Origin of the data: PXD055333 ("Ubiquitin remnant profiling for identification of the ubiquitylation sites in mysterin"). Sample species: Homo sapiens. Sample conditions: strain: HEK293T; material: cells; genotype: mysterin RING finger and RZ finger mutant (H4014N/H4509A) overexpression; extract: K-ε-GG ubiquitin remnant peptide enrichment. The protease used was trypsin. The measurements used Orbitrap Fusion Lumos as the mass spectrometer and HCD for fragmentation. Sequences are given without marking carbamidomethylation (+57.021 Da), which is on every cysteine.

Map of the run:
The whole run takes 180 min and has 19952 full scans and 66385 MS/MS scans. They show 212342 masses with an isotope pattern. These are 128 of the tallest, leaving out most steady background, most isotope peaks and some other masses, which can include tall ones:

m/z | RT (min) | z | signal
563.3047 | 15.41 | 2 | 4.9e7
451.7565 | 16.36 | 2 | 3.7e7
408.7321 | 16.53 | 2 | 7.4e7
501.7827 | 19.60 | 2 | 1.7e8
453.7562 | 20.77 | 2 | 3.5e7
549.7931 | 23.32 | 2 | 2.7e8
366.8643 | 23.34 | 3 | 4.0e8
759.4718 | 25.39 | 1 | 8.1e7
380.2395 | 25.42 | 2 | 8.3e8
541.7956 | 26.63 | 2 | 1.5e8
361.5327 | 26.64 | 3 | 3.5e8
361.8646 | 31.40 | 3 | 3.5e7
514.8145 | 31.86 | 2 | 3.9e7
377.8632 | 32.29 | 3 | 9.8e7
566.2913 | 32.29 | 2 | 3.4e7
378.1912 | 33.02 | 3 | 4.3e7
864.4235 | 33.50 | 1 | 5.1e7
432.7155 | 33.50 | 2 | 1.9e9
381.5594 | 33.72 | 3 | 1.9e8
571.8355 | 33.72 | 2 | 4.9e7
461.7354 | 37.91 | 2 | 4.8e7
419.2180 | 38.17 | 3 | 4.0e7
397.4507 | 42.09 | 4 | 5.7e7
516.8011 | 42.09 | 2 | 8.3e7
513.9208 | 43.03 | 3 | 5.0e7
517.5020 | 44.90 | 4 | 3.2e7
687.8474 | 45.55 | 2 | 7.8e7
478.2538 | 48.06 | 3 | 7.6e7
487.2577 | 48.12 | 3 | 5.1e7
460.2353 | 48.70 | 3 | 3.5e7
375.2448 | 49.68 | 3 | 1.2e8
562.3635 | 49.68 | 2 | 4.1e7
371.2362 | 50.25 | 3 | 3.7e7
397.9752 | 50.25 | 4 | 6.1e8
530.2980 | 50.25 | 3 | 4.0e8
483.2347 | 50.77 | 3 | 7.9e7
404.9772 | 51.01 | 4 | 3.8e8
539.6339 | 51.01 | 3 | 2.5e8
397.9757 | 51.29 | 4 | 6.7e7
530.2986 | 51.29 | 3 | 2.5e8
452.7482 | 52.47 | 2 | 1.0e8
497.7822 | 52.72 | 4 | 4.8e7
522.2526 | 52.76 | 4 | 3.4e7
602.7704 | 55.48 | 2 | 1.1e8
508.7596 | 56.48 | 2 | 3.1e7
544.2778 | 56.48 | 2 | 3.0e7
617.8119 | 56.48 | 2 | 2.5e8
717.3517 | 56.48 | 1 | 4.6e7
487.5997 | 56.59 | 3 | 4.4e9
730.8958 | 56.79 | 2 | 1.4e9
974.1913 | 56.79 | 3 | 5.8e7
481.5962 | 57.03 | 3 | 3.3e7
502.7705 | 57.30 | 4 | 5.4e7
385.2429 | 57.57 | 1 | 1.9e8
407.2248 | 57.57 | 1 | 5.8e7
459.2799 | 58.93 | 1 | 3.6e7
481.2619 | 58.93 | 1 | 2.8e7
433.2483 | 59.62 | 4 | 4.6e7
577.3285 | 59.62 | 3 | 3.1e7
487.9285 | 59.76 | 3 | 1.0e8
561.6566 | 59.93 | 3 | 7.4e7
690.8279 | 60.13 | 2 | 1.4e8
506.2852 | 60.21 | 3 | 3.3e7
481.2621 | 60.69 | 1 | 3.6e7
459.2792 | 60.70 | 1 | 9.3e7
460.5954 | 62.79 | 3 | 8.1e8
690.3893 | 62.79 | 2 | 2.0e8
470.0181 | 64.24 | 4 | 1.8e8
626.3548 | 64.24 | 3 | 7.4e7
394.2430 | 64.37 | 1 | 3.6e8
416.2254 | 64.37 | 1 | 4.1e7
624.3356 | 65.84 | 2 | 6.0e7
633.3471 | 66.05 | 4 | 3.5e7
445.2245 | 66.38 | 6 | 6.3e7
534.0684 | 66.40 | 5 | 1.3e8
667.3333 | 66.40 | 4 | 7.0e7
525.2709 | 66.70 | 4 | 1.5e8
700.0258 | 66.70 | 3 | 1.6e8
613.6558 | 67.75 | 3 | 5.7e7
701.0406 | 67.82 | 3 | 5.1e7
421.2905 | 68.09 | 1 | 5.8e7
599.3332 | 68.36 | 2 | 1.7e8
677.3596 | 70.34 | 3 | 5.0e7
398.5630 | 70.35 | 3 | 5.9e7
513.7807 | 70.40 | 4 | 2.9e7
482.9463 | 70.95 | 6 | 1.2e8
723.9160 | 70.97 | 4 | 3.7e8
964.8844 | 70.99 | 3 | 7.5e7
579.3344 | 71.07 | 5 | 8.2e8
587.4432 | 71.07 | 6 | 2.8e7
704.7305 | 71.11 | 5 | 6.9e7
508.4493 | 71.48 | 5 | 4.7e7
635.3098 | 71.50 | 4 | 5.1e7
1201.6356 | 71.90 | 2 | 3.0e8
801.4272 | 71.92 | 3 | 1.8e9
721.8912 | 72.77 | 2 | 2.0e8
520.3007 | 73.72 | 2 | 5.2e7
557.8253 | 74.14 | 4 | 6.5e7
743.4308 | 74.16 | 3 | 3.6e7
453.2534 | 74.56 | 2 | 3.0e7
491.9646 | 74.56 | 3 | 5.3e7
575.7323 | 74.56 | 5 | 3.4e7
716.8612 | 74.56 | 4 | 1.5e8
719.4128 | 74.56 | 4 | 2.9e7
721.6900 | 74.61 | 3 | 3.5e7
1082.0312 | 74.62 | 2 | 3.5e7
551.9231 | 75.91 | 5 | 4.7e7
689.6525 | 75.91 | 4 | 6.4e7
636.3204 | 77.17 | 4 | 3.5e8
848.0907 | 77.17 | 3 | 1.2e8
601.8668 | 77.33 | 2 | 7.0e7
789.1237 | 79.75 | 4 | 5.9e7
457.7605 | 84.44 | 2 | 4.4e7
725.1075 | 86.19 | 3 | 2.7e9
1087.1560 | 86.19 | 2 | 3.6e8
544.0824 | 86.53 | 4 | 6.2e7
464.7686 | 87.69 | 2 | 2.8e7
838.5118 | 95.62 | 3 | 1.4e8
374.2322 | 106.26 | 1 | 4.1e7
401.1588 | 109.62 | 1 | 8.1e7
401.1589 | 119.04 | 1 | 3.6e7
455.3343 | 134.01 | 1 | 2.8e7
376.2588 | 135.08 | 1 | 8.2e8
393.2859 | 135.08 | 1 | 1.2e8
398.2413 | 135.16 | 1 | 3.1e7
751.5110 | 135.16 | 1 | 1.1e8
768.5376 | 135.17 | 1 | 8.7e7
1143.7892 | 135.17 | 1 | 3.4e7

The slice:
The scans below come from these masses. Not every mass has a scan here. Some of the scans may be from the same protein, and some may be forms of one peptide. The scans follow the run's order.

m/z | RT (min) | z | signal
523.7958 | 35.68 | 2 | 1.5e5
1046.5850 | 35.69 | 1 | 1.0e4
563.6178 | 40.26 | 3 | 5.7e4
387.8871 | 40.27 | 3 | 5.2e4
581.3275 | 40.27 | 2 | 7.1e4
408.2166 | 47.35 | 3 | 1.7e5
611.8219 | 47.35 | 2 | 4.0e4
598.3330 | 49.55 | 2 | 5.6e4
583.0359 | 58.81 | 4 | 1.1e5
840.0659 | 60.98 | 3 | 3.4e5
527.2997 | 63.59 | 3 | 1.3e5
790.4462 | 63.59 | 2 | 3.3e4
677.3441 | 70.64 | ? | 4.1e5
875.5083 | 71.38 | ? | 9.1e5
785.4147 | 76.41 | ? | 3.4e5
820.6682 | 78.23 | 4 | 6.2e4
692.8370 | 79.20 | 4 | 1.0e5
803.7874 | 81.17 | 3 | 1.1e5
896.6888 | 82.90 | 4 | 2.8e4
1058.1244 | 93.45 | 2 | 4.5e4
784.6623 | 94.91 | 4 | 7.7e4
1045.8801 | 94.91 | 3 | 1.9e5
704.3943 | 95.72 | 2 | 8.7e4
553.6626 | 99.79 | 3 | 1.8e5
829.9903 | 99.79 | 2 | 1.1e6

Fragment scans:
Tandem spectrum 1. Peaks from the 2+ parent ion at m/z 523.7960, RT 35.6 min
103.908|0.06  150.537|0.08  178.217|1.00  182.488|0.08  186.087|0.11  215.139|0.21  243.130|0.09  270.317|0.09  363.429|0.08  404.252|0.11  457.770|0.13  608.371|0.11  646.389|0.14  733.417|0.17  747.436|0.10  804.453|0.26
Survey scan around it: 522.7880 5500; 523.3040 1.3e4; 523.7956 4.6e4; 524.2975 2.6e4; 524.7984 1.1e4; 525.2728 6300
Matches: {"ELASK[GG]SGLK": "95%"}
From: Adenylate kinase isoenzyme 6 (AK6, Q9Y3D8)
Labelled peaks: 804.45 [y7]; 215.14 [a2]; 733.42 [y6]; 646.39 [y5]; 404.25 [y4]; 243.13 [b2]

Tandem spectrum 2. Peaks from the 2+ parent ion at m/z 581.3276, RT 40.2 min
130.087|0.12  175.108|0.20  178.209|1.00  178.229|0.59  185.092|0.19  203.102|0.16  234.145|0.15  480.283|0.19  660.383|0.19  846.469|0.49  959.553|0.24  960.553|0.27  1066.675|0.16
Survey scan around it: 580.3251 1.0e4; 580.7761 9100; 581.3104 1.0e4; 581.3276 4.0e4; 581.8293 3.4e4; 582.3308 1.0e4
Matches: {"TTLGK[GG]ELASK": "90%"}
From: Adenylate kinase isoenzyme 6 (AK6, Q9Y3D8)
Labelled peaks: 846.47 [y7]; 960.55 [y8 iso1]; 959.55 [y8]; 175.11 [a2]; 480.28 [y8++]; 185.09 [b2-H2O]; 203.10 [b2]; 234.15 [y2]; 130.09 [y1-NH3]

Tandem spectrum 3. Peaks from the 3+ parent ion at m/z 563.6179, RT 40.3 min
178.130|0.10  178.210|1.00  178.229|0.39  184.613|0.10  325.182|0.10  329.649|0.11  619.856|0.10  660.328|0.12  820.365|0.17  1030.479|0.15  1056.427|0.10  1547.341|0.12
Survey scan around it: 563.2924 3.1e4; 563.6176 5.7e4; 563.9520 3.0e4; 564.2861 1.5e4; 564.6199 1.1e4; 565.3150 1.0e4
Matches: {"K[GG]SPNLSKCGEELGR": "30%", "KSPNLSK[GG]CGEELGR": "25%"}
The site of the modification is ambiguous.
From: 26S proteasome non-ATPase regulatory subunit 8 (PSMD8, P48556), if the peptide is right
Labelled peaks, assuming the first: 820.37 [y7]; 660.33 [y6]

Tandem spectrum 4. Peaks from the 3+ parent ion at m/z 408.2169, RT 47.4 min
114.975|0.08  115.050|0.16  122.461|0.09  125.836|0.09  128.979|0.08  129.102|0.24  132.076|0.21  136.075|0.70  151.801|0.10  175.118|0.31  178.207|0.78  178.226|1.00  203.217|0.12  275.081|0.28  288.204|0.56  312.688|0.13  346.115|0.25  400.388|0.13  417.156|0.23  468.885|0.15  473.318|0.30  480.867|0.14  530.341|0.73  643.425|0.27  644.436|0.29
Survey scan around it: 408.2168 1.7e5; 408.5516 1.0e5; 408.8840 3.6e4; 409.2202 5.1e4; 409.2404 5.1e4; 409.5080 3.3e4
Matches: {"NCAAYLK[GG]LR": "99%"}
From: Myosin-9 (MYH9, P35579) (or a close relative)
Labelled peaks: 530.34 [y3]; 136.08 [imm Y]; 288.20 [y2]; 175.12 [y1]; 275.08 [b2]; 643.43 [y4]; 346.12 [b3]; 417.16 [b4]

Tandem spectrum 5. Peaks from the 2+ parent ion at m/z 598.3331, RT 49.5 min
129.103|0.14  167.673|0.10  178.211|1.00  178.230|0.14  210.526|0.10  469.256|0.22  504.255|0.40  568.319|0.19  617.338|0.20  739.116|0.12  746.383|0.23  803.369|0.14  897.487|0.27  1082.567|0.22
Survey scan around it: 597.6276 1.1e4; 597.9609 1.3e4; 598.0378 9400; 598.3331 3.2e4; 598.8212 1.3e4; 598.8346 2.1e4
Matches: {"IGQSK[GG]VFFR": "99%"}
From: Myosin-9 (MYH9, P35579)
Labelled peaks: 897.49 [y6]; 469.26 [y3]; 1082.57 [y8]; 568.32 [y4]

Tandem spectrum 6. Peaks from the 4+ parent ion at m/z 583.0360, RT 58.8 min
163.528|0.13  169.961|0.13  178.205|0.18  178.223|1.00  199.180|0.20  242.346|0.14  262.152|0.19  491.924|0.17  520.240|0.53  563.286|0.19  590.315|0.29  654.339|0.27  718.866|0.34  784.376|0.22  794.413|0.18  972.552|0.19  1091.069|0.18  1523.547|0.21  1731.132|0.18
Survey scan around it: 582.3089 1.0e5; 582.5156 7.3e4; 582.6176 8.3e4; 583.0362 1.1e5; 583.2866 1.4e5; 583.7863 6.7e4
Matches: {"LRGTADVTHDLQEMK[GG]EESR": "90%"}
From: Solute carrier family 2, facilitated glucose transporter member 1 (SLC2A1, P11166)
Labelled peaks: 520.24 [y4]; 718.87 [b13++]; 590.32 [b11++]; 654.34 [b12++]; 784.38 [b14++]; 262.15 [y2]

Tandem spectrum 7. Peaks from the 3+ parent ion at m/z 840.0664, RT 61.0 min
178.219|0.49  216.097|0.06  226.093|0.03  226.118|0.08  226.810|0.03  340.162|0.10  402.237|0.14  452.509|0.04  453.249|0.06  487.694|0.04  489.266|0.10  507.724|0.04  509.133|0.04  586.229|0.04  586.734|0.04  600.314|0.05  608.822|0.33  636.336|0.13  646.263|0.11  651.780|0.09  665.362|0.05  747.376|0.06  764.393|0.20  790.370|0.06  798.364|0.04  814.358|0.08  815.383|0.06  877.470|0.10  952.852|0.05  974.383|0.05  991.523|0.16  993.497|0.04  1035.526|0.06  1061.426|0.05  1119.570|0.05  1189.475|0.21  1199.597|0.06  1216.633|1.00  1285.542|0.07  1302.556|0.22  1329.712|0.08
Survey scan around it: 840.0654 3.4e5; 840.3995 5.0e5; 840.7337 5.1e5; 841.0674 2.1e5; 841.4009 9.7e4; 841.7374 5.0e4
Matches: {"K[GG]ENCPACSQLPQNIQFSPSAK": "99%"}
From: NEDD8-activating enzyme E1 catalytic subunit (UBA3, Q8TBC4)
Labelled peaks: 1216.63 [y11]; 608.82 [y11++]; 1302.56 [b10]; 1189.48 [b9]; 764.39 [y7]; 991.52 [y9]; 402.24 [y4]; 636.34 [y6]; 646.26 [b4]; 340.16 [PQN internal]; 877.47 [y8]; 489.27 [y5]; 651.78 [b10++]; 1329.71 [y12]; 814.36 [b6]; 226.12 [PQ internal]; 1285.54 [b10-NH3]; 216.10 [SQ internal]; 747.38 [y7-NH3]; 453.25 [LPQN internal]; 1199.60 [y11-NH3]; 665.36 [y12++]; 1119.57 [y10]; 974.38 [b7]; 1061.43 [b8]; 600.31 [y11-NH3++]; 487.69 [b7++]; 586.73 [b9-NH3++]; 586.23 [b9-H2O++]

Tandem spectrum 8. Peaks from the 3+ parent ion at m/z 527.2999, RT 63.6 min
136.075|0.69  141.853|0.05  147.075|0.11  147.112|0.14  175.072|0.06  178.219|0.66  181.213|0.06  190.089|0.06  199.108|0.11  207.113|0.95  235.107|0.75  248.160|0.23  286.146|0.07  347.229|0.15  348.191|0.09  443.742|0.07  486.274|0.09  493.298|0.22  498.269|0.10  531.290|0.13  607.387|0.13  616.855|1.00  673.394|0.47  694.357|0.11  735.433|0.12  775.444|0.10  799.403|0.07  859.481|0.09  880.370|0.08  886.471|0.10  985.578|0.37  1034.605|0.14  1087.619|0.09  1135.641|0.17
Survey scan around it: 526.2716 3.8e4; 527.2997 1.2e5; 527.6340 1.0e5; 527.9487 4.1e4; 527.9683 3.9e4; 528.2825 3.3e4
Matches: {"AYLPTGK[GG]QFLVTK": "99%"}
From: Ubiquitin-like-conjugating enzyme ATG3 (ATG3, Q9NT62)
Labelled peaks: 616.86 [y10++]; 207.11 [a2]; 235.11 [b2]; 136.08 [imm Y]; 673.39 [y11++]; 248.16 [y2]; 1135.64 [y9]; 347.23 [y3]; 147.11 [y1]; 1034.61 [y8]; 607.39 [y5]; 735.43 [y6]; 199.11 [PT internal]; 498.27 [PTGK[GG] internal]; 348.19 [b3]

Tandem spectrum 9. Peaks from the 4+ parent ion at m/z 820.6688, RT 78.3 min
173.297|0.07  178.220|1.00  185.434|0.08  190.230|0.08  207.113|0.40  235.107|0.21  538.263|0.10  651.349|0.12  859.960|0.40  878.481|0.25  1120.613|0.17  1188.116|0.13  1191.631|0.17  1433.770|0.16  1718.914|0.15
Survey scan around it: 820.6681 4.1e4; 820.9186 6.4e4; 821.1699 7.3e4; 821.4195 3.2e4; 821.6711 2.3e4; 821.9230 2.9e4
Matches: {"SFASQQQKPEDTTIPSTELAK[GG]QVIEYAR": "90%"}
From: 26S proteasome non-ATPase regulatory subunit 8 (PSMD8, P48556)
Labelled peaks: 207.11 [a2]; 859.96 [y14++]; 878.48 [y7]; 235.11 [b2]; 1191.63 [y9]; 1120.61 [y8]; 1433.77 [y11]; 1718.91 [y14]; 1188.12 [y20++]; 651.35 [y5]; 538.26 [y4]

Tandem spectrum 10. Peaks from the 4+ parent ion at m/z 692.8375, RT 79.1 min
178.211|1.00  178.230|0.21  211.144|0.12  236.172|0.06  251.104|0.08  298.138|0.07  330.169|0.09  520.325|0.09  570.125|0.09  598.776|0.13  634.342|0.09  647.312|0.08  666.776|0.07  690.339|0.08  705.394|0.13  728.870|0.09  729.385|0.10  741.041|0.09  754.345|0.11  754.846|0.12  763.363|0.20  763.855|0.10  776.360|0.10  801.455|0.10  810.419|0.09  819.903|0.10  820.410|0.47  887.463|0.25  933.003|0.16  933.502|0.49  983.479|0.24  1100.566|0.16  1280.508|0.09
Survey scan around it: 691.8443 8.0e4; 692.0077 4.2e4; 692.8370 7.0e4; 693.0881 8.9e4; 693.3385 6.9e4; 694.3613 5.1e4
Matches: {"DSIEKEHVEEISELFYDAK[GG]SSAK": "75%", "DSIEKEHVEEISELFYDAKSSAK[GG]": "15%"}
The site of the modification is ambiguous.
From: RuvB-like 1 (RUVBL1, Q9Y265)
Labelled peaks, assuming the first: 820.41 [y7]; 983.48 [y8]; 763.36 [b13++]; 705.39 [y6]; 598.78 [b10++]; 754.85 [b13-NH3++]; 754.35 [b13-H2O++]; 819.90 [b14++]; 330.17 [SIE internal]; 634.34 [y5]; 298.14 [b3-H2O]

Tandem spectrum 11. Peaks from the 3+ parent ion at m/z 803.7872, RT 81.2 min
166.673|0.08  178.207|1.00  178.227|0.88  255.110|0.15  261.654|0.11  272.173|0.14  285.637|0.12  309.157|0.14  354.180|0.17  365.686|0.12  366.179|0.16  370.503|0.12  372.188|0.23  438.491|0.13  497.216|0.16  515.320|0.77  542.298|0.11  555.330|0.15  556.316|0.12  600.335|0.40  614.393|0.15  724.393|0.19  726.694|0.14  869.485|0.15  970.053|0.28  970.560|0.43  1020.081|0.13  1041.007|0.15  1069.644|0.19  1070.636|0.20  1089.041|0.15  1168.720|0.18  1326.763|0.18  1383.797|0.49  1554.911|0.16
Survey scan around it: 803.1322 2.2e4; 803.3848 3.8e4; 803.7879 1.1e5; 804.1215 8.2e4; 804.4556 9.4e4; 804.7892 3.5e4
Matches: {"GGVSAVAGGVTAVGSAVVNK[GG]VPLTGK": "90%"}
From: Transmembrane protein 263 (TMEM263, Q8WUH6)
Labelled peaks: 515.32 [y5]; 1383.80 [y13]; 970.56 [y8]; 970.05 [y20++]; 372.19 [b5]; 1069.64 [y9]; 1168.72 [y10]; 1326.76 [y12]; 354.18 [b5-H2O]; 614.39 [y6]; 555.33 [VVNK[GG] internal]; 542.30 [b7]

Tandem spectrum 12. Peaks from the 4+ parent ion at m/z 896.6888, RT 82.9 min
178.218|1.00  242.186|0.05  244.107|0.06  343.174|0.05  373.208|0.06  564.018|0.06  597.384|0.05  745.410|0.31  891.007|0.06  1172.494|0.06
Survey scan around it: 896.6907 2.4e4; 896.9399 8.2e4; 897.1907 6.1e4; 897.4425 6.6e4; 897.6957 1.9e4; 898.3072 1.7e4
Matches: {"GWVLGPNNYYSFASQQQK[GG]PEDTTIPSTELAK": "60%"}
From: 26S proteasome non-ATPase regulatory subunit 8 (PSMD8, P48556), if the peptide is right
Labelled peaks: 745.41 [y7]; 373.21 [y7++]; 244.11 [b2]; 343.17 [b3]

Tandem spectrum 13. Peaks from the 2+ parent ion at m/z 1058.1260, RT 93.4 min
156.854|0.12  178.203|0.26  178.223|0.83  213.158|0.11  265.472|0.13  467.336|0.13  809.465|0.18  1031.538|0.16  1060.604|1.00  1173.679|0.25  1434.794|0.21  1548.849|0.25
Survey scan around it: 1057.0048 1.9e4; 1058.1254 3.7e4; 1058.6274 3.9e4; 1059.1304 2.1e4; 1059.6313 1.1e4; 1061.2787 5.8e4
Matches: {"LVLLELNFLPTTGTK[GG]LTK": "55%"}
From: 26S proteasome non-ATPase regulatory subunit 8 (PSMD8, P48556), if the peptide is right
Labelled peaks: 1060.60 [y9]; 1173.68 [y10]; 1434.79 [y12]; 213.16 [b2]

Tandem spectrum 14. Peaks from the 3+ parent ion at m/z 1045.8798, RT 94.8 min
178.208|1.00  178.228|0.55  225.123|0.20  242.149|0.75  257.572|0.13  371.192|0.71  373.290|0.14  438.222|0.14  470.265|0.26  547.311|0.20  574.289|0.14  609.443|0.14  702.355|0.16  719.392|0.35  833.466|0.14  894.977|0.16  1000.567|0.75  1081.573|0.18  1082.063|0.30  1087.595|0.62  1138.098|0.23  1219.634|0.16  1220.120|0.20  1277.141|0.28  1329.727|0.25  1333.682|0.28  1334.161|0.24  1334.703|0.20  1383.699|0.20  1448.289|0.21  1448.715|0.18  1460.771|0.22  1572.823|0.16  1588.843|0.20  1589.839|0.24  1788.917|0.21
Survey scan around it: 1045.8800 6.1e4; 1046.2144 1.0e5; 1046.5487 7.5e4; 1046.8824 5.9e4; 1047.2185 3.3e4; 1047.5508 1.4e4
Matches: {"LQEVLDYLTNSASLQMK[GG]SPAITATLEGK": "99%"}
From: NEDD8-activating enzyme E1 catalytic subunit (UBA3, Q8TBC4)
Labelled peaks: 242.15 [b2]; 1000.57 [y10]; 371.19 [b3]; 1087.60 [y11]; 719.39 [y7]; 1333.68 [y24++]; 1277.14 [y23++]; 470.27 [b4]; 1329.73 [y12]; 1589.84 [y14 iso1]; 1138.10 [y21++]; 1460.77 [y13]; 225.12 [b2-NH3]; 1588.84 [y14]; 547.31 [y5]; 1219.63 [y22++]; 894.98 [y16++]

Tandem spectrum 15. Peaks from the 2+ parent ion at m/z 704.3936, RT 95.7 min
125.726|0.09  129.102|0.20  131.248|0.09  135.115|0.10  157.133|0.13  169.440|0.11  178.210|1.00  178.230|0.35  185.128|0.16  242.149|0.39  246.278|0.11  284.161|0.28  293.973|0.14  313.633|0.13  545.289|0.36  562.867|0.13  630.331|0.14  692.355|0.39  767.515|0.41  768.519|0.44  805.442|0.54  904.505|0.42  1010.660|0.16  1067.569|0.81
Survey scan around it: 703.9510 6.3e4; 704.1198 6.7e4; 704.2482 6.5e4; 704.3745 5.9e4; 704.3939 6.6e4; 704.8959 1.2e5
Matches: {"ALGVYVLFPCLR": "99%"}
From: HEAT repeat-containing protein 6 (HEATR6, Q6AI08)
Labelled peaks: 1067.57 [y8]; 805.44 [y6]; 904.51 [y7]; 692.36 [y5]; 242.15 [b3]; 545.29 [y4]; 185.13 [b2]; 157.13 [a2]

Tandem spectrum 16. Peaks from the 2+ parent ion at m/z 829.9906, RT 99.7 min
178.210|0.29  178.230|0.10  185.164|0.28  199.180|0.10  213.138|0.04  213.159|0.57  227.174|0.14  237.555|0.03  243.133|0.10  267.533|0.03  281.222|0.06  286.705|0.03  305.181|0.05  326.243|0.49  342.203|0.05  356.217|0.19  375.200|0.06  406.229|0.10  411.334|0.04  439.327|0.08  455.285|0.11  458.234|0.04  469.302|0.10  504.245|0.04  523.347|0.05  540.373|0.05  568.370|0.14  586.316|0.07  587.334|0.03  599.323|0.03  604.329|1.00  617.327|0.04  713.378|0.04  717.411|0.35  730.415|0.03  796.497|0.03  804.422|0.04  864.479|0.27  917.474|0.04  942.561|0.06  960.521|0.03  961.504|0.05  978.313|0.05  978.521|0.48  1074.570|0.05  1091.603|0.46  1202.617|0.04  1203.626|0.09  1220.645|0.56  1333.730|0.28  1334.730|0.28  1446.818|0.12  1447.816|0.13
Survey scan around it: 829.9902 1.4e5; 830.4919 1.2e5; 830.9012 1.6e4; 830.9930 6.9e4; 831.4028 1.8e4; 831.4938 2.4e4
Matches: {"LVLLELNFLPTTGTK": "99%"}
From: 26S proteasome non-ATPase regulatory subunit 8 (PSMD8, P48556)
Labelled peaks: 604.33 [y6]; 213.16 [b2]; 1220.65 [y11]; 326.24 [b3]; 978.52 [y9]; 1091.60 [y10]; 717.41 [y7]; 1334.73 [y12 iso1]; 185.16 [a2]; 1333.73 [y12]; 864.48 [y8]; 356.22 [LLE internal]; 227.17 [LL internal]; 568.37 [b5]; 1447.82 [y13 iso1]; 1446.82 [y13]; 455.29 [VLLE internal]; 199.18 [LL-CO internal]; 406.23 [y4]; 469.30 [LLEL internal]; 243.13 [LE internal]; 1203.63 [y11-NH3]; 439.33 [b4]; 586.32 [y6-H2O]; 942.56 [b8]; 375.20 [LNF internal]; 305.18 [y3]; 961.50 [y9-NH3]; 1074.57 [y10-NH3]; 540.37 [a5]; 411.33 [a4]; 504.25 [ELNF internal]; 960.52 [y9-H2O]

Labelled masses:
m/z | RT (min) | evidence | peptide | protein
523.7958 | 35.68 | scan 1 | ELASK[GG]SGLK | AK6
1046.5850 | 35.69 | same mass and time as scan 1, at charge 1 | ELASK[GG]SGLK | AK6
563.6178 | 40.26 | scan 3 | K[GG]SPNLSKCGEELGR (only a guess) | PSMD8, if the peptide is right
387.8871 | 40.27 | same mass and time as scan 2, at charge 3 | TTLGK[GG]ELASK | AK6
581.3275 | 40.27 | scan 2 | TTLGK[GG]ELASK | AK6
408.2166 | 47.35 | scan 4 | NCAAYLK[GG]LR | MYH9 (or a close relative)
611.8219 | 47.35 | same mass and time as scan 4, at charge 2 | NCAAYLK[GG]LR | MYH9 (or a close relative)
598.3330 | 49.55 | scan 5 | IGQSK[GG]VFFR | MYH9
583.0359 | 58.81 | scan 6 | LRGTADVTHDLQEMK[GG]EESR | SLC2A1
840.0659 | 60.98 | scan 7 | K[GG]ENCPACSQLPQNIQFSPSAK | UBA3
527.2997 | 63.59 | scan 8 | AYLPTGK[GG]QFLVTK | ATG3
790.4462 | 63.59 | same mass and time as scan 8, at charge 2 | AYLPTGK[GG]QFLVTK | ATG3
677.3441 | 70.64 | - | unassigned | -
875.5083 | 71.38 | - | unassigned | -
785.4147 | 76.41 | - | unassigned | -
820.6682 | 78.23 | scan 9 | SFASQQQKPEDTTIPSTELAK[GG]QVIEYAR | PSMD8
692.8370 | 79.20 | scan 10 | DSIEKEHVEEISELFYDAK[GG]SSAK (site uncertain) | RUVBL1
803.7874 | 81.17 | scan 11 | GGVSAVAGGVTAVGSAVVNK[GG]VPLTGK | TMEM263
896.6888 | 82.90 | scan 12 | GWVLGPNNYYSFASQQQK[GG]PEDTTIPSTELAK (uncertain) | PSMD8, if the peptide is right
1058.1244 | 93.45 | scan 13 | LVLLELNFLPTTGTK[GG]LTK (uncertain) | PSMD8, if the peptide is right
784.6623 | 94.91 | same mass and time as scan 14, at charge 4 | LQEVLDYLTNSASLQMK[GG]SPAITATLEGK | UBA3
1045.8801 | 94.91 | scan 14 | LQEVLDYLTNSASLQMK[GG]SPAITATLEGK | UBA3
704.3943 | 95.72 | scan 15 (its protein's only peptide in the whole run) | ALGVYVLFPCLR | HEATR6 (rests on one peptide)
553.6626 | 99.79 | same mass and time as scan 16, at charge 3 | LVLLELNFLPTTGTK | PSMD8
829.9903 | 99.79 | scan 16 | LVLLELNFLPTTGTK | PSMD8

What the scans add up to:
- Scans 1 and 2: 2 peptides of Adenylate kinase isoenzyme 6 (AK6, Q9Y3D8). These scans cover residues 17-30 of its 172 residues.
- Scans 4 and 5: 2 peptides of Myosin-9 (MYH9, P35579). These scans cover residues 756-764 and 815-823 of its 1960 residues. 1 of the peptides could also come from a close relative.
- Scans 7 and 14: 2 peptides of NEDD8-activating enzyme E1 catalytic subunit (UBA3, Q8TBC4). These scans cover residues 361-409 of its 463 residues.
- Scans 9 and 16: 2 peptides of 26S proteasome non-ATPase regulatory subunit 8 (PSMD8, P48556). These scans cover residues 121-135 and 317-344 of its 350 residues. Scans 3, 12 and 13 may belong here too.